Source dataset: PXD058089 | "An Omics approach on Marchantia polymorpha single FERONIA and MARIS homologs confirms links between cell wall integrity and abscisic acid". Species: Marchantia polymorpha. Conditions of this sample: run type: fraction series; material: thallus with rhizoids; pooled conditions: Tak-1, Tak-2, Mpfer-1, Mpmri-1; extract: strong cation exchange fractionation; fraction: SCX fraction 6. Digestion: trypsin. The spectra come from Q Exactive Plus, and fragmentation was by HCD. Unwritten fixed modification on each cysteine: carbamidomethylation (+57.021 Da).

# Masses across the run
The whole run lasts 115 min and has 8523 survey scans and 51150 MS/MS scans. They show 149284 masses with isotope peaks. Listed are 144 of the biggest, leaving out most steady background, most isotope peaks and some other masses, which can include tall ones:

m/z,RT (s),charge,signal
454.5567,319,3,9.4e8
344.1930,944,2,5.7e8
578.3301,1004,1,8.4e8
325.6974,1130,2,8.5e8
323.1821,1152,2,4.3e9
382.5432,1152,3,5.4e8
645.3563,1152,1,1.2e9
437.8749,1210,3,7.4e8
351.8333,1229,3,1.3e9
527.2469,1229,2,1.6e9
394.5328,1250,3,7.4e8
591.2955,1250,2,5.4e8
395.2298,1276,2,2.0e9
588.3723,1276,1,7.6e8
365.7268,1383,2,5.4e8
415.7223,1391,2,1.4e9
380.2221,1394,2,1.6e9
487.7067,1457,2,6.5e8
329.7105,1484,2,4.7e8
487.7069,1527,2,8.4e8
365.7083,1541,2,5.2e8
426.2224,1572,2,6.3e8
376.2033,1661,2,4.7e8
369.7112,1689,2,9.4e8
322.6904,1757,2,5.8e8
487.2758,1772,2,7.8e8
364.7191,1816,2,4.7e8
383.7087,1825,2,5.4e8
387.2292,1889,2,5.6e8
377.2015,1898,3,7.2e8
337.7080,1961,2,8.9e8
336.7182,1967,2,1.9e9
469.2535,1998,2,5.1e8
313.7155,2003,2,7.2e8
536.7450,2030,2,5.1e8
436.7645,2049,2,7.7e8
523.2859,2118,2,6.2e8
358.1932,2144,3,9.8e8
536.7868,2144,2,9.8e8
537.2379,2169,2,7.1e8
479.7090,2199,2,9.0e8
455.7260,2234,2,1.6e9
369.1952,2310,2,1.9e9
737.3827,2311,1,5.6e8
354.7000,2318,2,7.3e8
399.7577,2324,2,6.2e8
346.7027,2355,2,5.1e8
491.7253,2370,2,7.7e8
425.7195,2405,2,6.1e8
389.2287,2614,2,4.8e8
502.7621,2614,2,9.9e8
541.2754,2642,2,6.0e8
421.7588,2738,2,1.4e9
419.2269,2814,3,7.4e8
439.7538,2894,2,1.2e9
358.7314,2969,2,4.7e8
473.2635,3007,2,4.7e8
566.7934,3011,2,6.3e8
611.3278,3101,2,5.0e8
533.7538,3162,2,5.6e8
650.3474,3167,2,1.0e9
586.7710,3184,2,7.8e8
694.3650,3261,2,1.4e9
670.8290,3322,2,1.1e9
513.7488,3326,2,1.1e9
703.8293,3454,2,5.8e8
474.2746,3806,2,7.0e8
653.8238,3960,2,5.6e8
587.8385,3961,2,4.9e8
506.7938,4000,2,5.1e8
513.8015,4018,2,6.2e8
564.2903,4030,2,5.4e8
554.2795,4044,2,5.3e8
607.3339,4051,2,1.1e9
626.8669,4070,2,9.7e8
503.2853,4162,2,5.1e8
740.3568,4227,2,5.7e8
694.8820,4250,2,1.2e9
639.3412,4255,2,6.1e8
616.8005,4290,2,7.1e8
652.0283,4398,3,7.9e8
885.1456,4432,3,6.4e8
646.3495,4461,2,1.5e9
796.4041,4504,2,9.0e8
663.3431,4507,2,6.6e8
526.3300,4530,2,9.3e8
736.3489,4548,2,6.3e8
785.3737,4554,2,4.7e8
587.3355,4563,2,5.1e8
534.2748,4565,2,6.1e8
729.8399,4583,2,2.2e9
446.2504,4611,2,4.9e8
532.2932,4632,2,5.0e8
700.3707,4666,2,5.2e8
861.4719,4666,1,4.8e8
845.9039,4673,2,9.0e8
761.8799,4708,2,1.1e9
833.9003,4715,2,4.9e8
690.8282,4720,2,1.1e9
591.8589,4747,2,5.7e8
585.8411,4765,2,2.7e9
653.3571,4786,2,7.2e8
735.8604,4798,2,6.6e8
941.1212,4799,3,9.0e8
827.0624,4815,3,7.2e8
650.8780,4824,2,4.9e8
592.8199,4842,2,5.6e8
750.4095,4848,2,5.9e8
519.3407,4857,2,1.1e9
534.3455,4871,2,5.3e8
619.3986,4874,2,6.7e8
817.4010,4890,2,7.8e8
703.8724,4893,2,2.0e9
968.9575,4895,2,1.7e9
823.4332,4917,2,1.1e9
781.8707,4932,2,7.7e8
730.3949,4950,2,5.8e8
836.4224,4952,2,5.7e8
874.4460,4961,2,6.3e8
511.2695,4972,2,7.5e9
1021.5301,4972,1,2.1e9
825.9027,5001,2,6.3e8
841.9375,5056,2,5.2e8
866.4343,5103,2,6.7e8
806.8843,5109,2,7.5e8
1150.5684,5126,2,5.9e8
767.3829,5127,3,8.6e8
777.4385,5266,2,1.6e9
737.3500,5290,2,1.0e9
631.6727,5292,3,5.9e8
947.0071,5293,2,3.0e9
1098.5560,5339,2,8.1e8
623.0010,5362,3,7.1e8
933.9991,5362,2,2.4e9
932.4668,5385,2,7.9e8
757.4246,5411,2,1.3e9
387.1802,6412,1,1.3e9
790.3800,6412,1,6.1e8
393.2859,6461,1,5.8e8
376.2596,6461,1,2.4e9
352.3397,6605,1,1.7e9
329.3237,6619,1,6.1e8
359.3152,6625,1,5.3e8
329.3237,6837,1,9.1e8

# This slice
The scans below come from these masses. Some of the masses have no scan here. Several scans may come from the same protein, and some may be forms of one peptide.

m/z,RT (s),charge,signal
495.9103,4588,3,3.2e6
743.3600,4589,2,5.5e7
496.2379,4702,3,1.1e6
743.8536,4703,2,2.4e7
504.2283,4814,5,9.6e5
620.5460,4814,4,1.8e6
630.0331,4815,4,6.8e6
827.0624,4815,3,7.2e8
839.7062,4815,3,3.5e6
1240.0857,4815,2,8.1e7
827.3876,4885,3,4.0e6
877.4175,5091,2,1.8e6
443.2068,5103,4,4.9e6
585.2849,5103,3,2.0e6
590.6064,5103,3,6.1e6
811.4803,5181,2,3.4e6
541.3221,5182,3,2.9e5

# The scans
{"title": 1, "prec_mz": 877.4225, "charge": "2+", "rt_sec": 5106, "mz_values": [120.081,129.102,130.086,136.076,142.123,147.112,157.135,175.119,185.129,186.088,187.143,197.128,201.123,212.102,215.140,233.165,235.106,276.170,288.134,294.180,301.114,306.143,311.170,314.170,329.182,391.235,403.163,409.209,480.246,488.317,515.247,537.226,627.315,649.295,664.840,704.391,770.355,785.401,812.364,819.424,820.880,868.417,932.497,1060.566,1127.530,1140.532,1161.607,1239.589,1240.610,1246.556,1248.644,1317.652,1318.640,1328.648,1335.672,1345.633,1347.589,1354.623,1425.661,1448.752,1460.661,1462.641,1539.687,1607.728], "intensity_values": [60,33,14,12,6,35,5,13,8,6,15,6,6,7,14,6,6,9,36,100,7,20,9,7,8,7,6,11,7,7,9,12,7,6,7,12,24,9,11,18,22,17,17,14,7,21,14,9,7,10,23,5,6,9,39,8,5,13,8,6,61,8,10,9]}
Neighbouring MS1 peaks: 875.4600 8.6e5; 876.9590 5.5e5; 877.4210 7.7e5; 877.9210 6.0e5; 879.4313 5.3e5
Likeliest peptide: unassigned

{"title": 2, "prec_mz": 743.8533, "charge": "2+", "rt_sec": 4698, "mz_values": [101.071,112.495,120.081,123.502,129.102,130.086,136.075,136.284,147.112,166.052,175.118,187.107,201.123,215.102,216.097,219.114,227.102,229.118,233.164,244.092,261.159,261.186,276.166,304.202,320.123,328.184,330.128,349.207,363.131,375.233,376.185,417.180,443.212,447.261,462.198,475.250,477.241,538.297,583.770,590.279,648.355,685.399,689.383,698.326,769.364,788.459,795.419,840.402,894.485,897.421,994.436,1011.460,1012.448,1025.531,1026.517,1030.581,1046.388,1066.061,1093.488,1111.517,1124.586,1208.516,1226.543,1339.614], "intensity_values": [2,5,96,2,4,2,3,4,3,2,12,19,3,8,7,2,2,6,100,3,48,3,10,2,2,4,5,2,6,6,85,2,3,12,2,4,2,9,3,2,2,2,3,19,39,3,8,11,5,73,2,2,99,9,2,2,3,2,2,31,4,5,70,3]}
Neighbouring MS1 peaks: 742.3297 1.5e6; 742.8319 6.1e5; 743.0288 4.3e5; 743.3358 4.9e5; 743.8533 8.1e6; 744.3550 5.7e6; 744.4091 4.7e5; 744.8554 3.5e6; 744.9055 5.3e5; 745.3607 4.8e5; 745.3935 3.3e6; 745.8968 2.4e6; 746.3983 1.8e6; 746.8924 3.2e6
Likeliest peptide: FLDVN(+0.98)GAACYVTR 99%
Source protein: Aminomethyltransferase, mitochondrial (AXG93_1474s1190, A0A176WBQ4)
Annotated peaks: {"175.118": "y1+", "276.166": "y2+", "375.233": "y3+", "538.297": "y4+", "698.326": "y5+", "769.364": "y6+", "840.402": "y7+", "897.421": "y8+", "1012.448": "y9+", "1111.517": "y10+", "1226.543": "y11+", "1339.614": "y12+", "261.159": "b2+", "376.185": "b3+", "475.250": "b4+", "590.279": "b5+", "994.436": "y9-H2O+", "233.164": "a2+", "447.261": "a4+", "187.107": "int. DV-CO", "201.123": "int. VT", "215.102": "int. DV", "229.118": "int. LD", "244.092": "int. N(+0.98)GA", "328.184": "int. LDV", "330.128": "int. DVN(+0.98)", "443.212": "int. LDVN(+0.98)", "120.081": "imm(F)", "136.075": "imm(Y)"}

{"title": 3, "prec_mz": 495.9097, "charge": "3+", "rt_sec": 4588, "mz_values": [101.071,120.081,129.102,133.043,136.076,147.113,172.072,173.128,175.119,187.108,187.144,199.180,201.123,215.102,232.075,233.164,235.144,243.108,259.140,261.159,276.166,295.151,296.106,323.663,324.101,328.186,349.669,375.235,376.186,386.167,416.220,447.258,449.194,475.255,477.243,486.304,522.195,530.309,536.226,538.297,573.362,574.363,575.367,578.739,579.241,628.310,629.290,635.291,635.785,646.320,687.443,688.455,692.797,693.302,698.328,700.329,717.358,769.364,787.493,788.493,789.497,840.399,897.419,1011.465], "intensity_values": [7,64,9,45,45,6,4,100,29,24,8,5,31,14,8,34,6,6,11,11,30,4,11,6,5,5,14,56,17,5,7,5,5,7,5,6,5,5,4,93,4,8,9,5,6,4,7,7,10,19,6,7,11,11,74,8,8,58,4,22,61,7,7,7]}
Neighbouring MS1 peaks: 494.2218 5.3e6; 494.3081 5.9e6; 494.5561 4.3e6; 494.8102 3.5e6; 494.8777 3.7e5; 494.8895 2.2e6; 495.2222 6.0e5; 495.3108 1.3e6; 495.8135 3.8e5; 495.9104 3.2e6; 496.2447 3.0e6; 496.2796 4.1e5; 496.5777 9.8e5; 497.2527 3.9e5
Compared with scan 2, this peptide measures about 0.98 Da lighter. The peaks in common include scan 2's y1+, y2+, y3+, y4+, y5+, y6+, y7+ and y8+. Shifted by that mass: that scan's y9+ to 1011.465.
Likeliest peptide: FLDVNGAACYVTR 99%
Source protein: Aminomethyltransferase, mitochondrial (AXG93_1474s1190, A0A176WBQ4)
Annotated peaks: {"175.119": "y1+", "276.166": "y2+", "375.235": "y3+", "538.297": "y4+", "698.328": "y5+", "349.669": "y5++", "769.364": "y6+", "840.399": "y7+", "897.419": "y8+", "1011.465": "y9+", "261.159": "b2+", "376.186": "b3+", "475.255": "b4+", "646.320": "b6+", "717.358": "b7+", "259.140": "y2-NH3+", "628.310": "b6-H2O+", "629.290": "b6-NH3+", "700.329": "b7-NH3+", "233.164": "a2+", "447.258": "a4+", "172.072": "int. NG", "173.128": "int. VT-CO", "187.108": "int. DV-CO", "201.123": "int. VT", "215.102": "int. DV", "232.075": "int. AC", "243.108": "int. NGA", "296.106": "int. CY-CO", "324.101": "int. CY", "328.186": "int. LDV", "386.167": "int. DVNG", "120.081": "imm(F)", "133.043": "imm(C(cam))", "136.076": "imm(Y)"}

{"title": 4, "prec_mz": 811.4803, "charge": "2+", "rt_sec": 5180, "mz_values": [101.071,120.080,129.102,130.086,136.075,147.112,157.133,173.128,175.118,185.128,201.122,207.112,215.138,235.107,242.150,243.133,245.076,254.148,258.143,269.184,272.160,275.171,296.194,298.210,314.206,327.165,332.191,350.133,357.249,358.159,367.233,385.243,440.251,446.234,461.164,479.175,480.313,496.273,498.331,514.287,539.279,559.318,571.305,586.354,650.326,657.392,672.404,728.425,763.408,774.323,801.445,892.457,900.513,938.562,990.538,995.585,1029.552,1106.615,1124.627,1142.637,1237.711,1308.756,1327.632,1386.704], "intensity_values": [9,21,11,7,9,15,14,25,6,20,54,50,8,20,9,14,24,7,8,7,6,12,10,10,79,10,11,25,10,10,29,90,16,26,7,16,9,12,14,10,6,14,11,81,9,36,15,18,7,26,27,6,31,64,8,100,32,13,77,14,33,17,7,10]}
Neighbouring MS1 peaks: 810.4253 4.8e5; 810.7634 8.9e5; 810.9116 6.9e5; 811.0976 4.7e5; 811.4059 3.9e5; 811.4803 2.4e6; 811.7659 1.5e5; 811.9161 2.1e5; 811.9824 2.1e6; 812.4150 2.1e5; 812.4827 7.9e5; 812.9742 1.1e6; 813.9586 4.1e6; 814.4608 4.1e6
Likeliest peptide: SLLAIQ(+0.98)GPLAAPTLQK 99%
Source protein: Aminomethyltransferase, mitochondrial (AXG93_1474s1190, A0A176WBQ4)
Annotated peaks: {"147.112": "y1+", "275.171": "y2+", "586.354": "y5+", "657.392": "y6+", "728.425": "y7+", "938.562": "y9+", "995.585": "y10+", "1124.627": "y11+", "1237.711": "y12+", "1308.756": "y13+", "201.122": "b2+", "314.206": "b3+", "385.243": "b4+", "498.331": "b5+", "129.102": "y1-H2O+", "130.086": "y1-NH3+", "258.143": "y2-NH3+", "1106.615": "y11-H2O+", "296.194": "b3-H2O+", "367.233": "b4-H2O+", "480.313": "b5-H2O+", "173.128": "a2+", "357.249": "a4+", "157.133": "int. LA-CO", "185.128": "int. LA", "215.138": "int. TL", "242.150": "int. LQ", "243.133": "int. IQ(+0.98)", "298.210": "int. LLA", "440.251": "int. PTLQ", "101.071": "imm(Q)"}

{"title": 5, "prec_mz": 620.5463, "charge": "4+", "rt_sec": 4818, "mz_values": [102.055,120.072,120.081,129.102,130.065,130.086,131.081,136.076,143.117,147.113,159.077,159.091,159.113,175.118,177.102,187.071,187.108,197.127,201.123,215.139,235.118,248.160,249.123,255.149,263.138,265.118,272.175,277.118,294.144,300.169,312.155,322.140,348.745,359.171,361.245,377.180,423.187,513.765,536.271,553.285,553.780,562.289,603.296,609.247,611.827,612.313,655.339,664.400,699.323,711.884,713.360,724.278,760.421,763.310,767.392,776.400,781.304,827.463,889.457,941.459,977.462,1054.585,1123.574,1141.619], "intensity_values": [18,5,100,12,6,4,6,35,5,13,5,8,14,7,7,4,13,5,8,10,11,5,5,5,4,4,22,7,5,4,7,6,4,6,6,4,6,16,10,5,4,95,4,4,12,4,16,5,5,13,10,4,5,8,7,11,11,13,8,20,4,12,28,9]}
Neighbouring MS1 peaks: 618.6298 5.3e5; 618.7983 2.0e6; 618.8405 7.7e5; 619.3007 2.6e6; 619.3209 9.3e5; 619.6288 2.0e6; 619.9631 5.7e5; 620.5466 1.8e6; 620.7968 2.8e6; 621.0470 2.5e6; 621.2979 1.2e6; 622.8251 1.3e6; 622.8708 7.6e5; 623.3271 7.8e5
Likeliest peptide: TGYTGEDGFEISVPHENAVDLTK 99%
Source protein: Aminomethyltransferase, mitochondrial (AXG93_1474s1190, A0A176WBQ4)
Annotated peaks: {"147.113": "y1+", "248.160": "y2+", "361.245": "y3+", "760.421": "y7+", "889.457": "y8+", "513.765": "y9++", "1123.574": "y10+", "562.289": "y10++", "611.827": "y11++", "655.339": "y12++", "711.884": "y13++", "776.400": "y14++", "159.077": "b2+", "322.140": "b3+", "423.187": "b4+", "609.247": "b6+", "724.278": "b7+", "781.304": "b8+", "129.102": "y1-H2O+", "130.086": "y1-NH3+", "553.285": "y10-H2O++", "553.780": "y10-NH3++", "767.392": "y14-H2O++", "131.081": "a2+", "294.144": "a3+", "159.113": "int. SV-CO", "187.071": "int. GE", "187.108": "int. SV", "197.127": "int. VP", "201.123": "int. IS", "215.139": "int. LT", "235.118": "int. PH", "249.123": "int. FE-CO", "265.118": "int. YT", "277.118": "int. FE", "102.055": "imm(E)", "120.081": "imm(F)", "136.076": "imm(Y)"}

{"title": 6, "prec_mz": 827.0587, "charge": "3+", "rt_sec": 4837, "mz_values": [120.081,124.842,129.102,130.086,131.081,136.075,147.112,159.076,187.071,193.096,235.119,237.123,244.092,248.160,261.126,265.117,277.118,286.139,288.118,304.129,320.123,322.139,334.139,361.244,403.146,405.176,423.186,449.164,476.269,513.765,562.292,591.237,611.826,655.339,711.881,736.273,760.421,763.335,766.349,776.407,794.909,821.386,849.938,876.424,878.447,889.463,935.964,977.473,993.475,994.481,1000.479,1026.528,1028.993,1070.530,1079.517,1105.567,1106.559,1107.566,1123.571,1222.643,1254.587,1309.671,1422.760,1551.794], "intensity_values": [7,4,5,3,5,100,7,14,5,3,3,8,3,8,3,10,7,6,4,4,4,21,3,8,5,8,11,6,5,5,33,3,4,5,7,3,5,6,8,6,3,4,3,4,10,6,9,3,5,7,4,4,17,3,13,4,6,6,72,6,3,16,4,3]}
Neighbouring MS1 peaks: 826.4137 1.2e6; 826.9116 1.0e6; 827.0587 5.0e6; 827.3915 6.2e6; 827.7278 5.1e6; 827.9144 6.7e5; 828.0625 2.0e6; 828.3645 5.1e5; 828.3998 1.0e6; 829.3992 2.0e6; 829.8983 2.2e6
The same neutral mass as scan 5, at another charge and at about the same time. The peaks in common include scan 5's y8+, y9++, y10+, y10++, y11++, y12++, y13++ and y14++.
Likeliest peptide: TGYTGEDGFEISVPHENAVDLTK 99%
Source protein: Aminomethyltransferase, mitochondrial (AXG93_1474s1190, A0A176WBQ4)
Annotated peaks: {"147.112": "y1+", "248.160": "y2+", "361.244": "y3+", "476.269": "y4+", "760.421": "y7+", "889.463": "y8+", "1026.528": "y9+", "513.765": "y9++", "1123.571": "y10+", "562.292": "y10++", "1222.643": "y11+", "611.826": "y11++", "1309.671": "y12+", "655.339": "y12++", "1422.760": "y13+", "711.881": "y13++", "1551.794": "y14+", "776.407": "y14++", "849.938": "y15++", "878.447": "y16++", "935.964": "y17++", "1000.479": "y18++", "1028.993": "y19++", "1079.517": "y20++", "159.076": "b2+", "322.139": "b3+", "423.186": "b4+", "129.102": "y1-H2O+", "130.086": "y1-NH3+", "1105.567": "y10-H2O+", "1106.559": "y10-NH3+", "304.129": "b3-H2O+", "405.176": "b4-H2O+", "591.237": "b6-H2O+", "131.081": "a2+", "821.386": "precursor-NH3+++", "187.071": "int. GE", "235.119": "int. PH", "237.123": "int. YT-CO", "244.092": "int. EN", "265.117": "int. YT", "277.118": "int. FE", "286.139": "int. AVD", "288.118": "int. TGE", "320.123": "int. DGF", "334.139": "int. GFE", "403.146": "int. TGED", "449.164": "int. EDGF", "120.081": "imm(F)", "136.075": "imm(Y)", "1107.566": "y10-NH3+ M+1"}

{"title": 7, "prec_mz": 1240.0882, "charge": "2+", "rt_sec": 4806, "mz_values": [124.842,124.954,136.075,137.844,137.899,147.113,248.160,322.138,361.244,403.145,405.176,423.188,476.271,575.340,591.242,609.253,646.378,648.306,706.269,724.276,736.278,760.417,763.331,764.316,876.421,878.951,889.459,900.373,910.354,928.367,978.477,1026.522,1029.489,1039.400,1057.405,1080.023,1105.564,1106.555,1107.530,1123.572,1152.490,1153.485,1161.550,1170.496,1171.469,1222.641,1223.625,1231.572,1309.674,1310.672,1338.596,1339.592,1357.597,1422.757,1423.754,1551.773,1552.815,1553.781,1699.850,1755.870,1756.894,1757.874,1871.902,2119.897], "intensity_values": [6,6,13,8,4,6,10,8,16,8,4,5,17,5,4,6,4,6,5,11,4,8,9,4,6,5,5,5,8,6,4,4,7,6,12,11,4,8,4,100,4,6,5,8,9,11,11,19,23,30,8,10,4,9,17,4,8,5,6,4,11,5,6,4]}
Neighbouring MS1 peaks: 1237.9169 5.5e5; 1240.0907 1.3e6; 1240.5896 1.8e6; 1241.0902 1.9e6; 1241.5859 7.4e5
The same neutral mass as scan 5, in a different charge state and at about the same time. Recurring here: scan 5's b6+, b7+, y1+, y2+, y3+, y7+, y8+ and y10+.
Likeliest peptide: TGYTGEDGFEISVPHENAVDLTK 99%
Source protein: Aminomethyltransferase, mitochondrial (AXG93_1474s1190, A0A176WBQ4)
Annotated peaks: {"147.113": "y1+", "248.160": "y2+", "361.244": "y3+", "476.271": "y4+", "575.340": "y5+", "646.378": "y6+", "760.417": "y7+", "889.459": "y8+", "1026.522": "y9+", "1123.572": "y10+", "1222.641": "y11+", "1309.674": "y12+", "1422.757": "y13+", "1755.870": "y16+", "322.138": "b3+", "423.188": "b4+", "609.253": "b6+", "724.276": "b7+", "928.367": "b9+", "1057.405": "b10+", "1170.496": "b11+", "1105.564": "y10-H2O+", "1106.555": "y10-NH3+", "405.176": "b4-H2O+", "591.242": "b6-H2O+", "706.269": "b7-H2O+", "910.354": "b9-H2O+", "1039.400": "b10-H2O+", "1152.490": "b11-H2O+", "1338.596": "b13-H2O+", "900.373": "a9+", "1231.572": "precursor-NH3++", "403.145": "int. TGED", "648.306": "int. PHENAV", "136.075": "imm(Y)", "1310.672": "y12+ M+1", "1339.592": "b13-H2O+ M+1"}

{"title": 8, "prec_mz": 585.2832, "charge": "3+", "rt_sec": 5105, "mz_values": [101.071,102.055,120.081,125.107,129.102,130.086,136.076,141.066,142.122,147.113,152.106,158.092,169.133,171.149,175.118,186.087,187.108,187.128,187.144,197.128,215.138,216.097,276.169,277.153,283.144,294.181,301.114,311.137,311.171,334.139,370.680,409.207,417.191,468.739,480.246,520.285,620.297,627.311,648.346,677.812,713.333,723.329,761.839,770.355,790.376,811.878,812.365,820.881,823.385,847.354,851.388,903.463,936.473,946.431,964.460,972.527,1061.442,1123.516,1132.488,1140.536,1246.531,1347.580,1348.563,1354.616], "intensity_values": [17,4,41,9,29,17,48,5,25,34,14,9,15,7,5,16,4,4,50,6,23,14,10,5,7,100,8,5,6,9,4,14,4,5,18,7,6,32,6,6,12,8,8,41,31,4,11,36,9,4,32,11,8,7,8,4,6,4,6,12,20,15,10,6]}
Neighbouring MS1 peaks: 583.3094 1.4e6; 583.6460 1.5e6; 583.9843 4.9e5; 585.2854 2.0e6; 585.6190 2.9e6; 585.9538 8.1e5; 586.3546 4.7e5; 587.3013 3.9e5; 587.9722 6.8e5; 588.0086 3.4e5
Likeliest peptide: unidentified

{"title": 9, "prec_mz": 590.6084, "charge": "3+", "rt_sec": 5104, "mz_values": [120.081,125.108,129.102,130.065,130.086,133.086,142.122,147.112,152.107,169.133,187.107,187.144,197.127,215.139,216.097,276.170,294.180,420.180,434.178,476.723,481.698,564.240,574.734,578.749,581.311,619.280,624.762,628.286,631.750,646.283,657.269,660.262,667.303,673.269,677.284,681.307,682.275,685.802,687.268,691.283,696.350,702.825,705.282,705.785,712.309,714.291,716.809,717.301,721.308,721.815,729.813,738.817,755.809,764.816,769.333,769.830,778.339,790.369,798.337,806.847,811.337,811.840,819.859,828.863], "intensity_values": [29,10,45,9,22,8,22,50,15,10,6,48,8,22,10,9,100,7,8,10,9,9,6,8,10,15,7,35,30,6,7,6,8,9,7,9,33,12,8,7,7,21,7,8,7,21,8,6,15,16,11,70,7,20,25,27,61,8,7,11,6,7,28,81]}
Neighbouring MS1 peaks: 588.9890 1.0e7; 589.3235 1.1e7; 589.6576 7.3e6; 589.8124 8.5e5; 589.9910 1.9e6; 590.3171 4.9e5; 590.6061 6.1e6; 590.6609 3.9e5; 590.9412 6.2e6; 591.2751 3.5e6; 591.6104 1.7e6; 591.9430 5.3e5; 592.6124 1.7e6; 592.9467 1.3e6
Likeliest peptide: no peptide assigned

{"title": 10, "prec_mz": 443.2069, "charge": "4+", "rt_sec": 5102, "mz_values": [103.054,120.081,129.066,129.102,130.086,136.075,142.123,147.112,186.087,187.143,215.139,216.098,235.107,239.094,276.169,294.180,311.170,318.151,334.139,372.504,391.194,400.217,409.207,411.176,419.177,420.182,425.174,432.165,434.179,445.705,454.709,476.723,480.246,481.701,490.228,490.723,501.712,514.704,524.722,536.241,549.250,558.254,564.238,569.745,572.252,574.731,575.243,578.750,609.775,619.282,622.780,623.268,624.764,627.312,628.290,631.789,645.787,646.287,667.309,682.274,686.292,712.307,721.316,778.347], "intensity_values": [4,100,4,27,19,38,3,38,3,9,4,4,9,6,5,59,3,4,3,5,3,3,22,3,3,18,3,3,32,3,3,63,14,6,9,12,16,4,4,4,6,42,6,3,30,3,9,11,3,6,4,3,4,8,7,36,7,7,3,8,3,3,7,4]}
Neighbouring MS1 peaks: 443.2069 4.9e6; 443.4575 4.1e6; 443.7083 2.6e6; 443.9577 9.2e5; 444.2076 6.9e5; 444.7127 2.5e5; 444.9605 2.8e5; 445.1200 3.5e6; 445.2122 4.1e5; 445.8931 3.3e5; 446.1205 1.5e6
Likeliest peptide: not identified

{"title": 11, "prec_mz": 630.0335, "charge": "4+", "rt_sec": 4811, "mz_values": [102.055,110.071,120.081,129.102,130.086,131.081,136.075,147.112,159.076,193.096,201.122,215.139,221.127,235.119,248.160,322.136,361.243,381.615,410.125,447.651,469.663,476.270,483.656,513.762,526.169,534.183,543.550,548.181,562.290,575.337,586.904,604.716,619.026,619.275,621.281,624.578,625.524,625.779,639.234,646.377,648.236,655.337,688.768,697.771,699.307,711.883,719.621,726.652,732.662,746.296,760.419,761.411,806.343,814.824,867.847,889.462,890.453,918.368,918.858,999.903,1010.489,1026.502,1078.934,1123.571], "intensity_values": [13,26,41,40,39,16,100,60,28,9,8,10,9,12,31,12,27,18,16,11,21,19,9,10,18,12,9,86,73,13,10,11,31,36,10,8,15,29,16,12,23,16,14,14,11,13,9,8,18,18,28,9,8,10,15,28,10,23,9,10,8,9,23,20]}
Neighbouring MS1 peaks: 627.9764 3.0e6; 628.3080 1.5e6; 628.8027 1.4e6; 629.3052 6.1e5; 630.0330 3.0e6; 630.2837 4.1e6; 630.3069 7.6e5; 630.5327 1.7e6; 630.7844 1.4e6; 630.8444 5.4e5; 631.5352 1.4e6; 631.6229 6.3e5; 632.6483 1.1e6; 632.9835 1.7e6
Relative to scan 7, the neutral mass is about 37.94 Da heavier. The peaks in common include scan 7's y2+, y3+, y4+, y5+, y6+, y7+, y8+ and y10+.
Likeliest peptide: TGYTGEDGFEISVPHENAVDLTK and a calcium ion in place of two protons (+37.947 Da), position not fixed by the fragments 90%
Source protein: Aminomethyltransferase, mitochondrial (AXG93_1474s1190, A0A176WBQ4)
Annotated peaks: {"147.112": "y1+", "248.160": "y2+", "361.243": "y3+", "476.270": "y4+", "575.337": "y5+", "646.377": "y6+", "760.419": "y7+", "889.462": "y8+", "513.762": "y9++", "1123.571": "y10+", "562.290": "y10++", "655.337": "y12++", "711.883": "y13++", "732.662": "y20+++", "159.076": "b2+", "322.136": "b3+", "814.824": "b15++", "1078.934": "b20++", "129.102": "y1-H2O+", "130.086": "y1-NH3+", "131.081": "a2+", "625.524": "precursor-H2O++++", "625.779": "precursor-NH3++++", "201.122": "int. IS", "215.139": "int. LT", "235.119": "int. PH", "102.055": "imm(E)", "110.071": "imm(H)", "120.081": "imm(F)", "136.075": "imm(Y)"}

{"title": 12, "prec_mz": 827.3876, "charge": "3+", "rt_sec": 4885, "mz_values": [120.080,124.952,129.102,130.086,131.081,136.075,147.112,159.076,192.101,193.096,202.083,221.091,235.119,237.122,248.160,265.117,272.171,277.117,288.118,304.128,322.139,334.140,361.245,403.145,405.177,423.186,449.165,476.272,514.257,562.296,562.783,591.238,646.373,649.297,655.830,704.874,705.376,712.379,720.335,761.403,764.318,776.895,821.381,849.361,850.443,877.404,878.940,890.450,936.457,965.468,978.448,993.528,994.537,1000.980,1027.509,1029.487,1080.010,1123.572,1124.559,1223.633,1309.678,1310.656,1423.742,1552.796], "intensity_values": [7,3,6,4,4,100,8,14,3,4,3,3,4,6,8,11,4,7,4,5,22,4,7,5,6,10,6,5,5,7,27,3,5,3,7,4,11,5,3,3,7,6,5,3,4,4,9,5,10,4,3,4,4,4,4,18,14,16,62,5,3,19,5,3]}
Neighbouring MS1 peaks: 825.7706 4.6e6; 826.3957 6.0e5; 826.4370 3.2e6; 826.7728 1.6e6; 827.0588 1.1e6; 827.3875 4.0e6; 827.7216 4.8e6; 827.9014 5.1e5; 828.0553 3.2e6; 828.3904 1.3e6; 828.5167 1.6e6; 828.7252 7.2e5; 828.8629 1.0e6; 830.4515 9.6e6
Against scan 7, this peptide measures about 0.98 Da heavier. Recurring here: scan 7's b3+, b4+, y1+, y2+, y3+, y4+ and y6+. Moved by the same mass: scan 7's y7+ to 761.403, y8+ to 890.450, y9+ to 1027.509, y10+ to 1124.559, y11+ to 1223.633.
Likeliest peptide: TGYTGEDGFEISVPHEN(+0.98)AVDLTK 99%
Source protein: Aminomethyltransferase, mitochondrial (AXG93_1474s1190, A0A176WBQ4)
Annotated peaks: {"147.112": "y1+", "248.160": "y2+", "361.245": "y3+", "476.272": "y4+", "646.373": "y6+", "761.403": "y7+", "890.450": "y8+", "1027.509": "y9+", "514.257": "y9++", "1124.559": "y10+", "562.783": "y10++", "1223.633": "y11+", "1310.656": "y12+", "655.830": "y12++", "1423.742": "y13+", "712.379": "y13++", "1552.796": "y14+", "776.895": "y14++", "850.443": "y15++", "878.940": "y16++", "936.457": "y17++", "1000.980": "y18++", "1029.487": "y19++", "1080.010": "y20++", "159.076": "b2+", "322.139": "b3+", "423.186": "b4+", "129.102": "y1-H2O+", "130.086": "y1-NH3+", "304.128": "b3-H2O+", "405.177": "b4-H2O+", "591.238": "b6-H2O+", "131.081": "a2+", "821.381": "precursor-H2O+++", "193.096": "int. GY-CO", "221.091": "int. GY", "235.119": "int. PH", "237.122": "int. YT-CO", "265.117": "int. YT", "277.117": "int. FE", "288.118": "int. TGE", "334.140": "int. GFE", "403.145": "int. TGED", "449.165": "int. EDGF", "649.297": "int. PHEN(+0.98)AV", "120.080": "imm(F)", "136.075": "imm(Y)"}

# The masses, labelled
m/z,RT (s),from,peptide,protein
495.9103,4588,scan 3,FLDVNGAACYVTR,"Aminomethyltransferase, mitochondrial (A0A176WBQ4)"
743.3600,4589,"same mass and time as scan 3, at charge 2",FLDVNGAACYVTR,"Aminomethyltransferase, mitochondrial (A0A176WBQ4)"
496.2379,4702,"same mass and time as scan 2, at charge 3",FLDVN(+0.98)GAACYVTR,"Aminomethyltransferase, mitochondrial (A0A176WBQ4)"
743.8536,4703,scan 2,FLDVN(+0.98)GAACYVTR,"Aminomethyltransferase, mitochondrial (A0A176WBQ4)"
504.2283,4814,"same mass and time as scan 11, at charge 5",TGYTGEDGFEISVPHENAVDLTK with a calcium ion in place of two protons (+37.947 Da); the site is not settled,"Aminomethyltransferase, mitochondrial (A0A176WBQ4)"
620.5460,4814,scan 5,TGYTGEDGFEISVPHENAVDLTK,"Aminomethyltransferase, mitochondrial (A0A176WBQ4)"
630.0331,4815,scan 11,TGYTGEDGFEISVPHENAVDLTK with a calcium ion in place of two protons (+37.947 Da) (unlocalised),"Aminomethyltransferase, mitochondrial (A0A176WBQ4)"
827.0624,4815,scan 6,TGYTGEDGFEISVPHENAVDLTK,"Aminomethyltransferase, mitochondrial (A0A176WBQ4)"
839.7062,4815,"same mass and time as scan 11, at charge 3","TGYTGEDGFEISVPHENAVDLTK and a calcium ion in place of two protons (+37.947 Da), position not fixed by the fragments","Aminomethyltransferase, mitochondrial (A0A176WBQ4)"
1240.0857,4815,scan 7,TGYTGEDGFEISVPHENAVDLTK,"Aminomethyltransferase, mitochondrial (A0A176WBQ4)"
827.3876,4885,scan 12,TGYTGEDGFEISVPHEN(+0.98)AVDLTK,"Aminomethyltransferase, mitochondrial (A0A176WBQ4)"
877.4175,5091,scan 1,not assigned,-
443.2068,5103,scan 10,not assigned,-
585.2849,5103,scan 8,not assigned,-
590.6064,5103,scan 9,not assigned,-
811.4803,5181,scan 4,SLLAIQ(+0.98)GPLAAPTLQK,"Aminomethyltransferase, mitochondrial (A0A176WBQ4)"
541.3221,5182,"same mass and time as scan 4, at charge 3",SLLAIQ(+0.98)GPLAAPTLQK,"Aminomethyltransferase, mitochondrial (A0A176WBQ4)"

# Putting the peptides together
- Scans 2, 3, 4, 5, 6, 7, 11 and 12: 3 peptides of Aminomethyltransferase, mitochondrial (AXG93_1474s1190, A0A176WBQ4). These scans cover residues 609-624 and 640-675 of its 835 residues.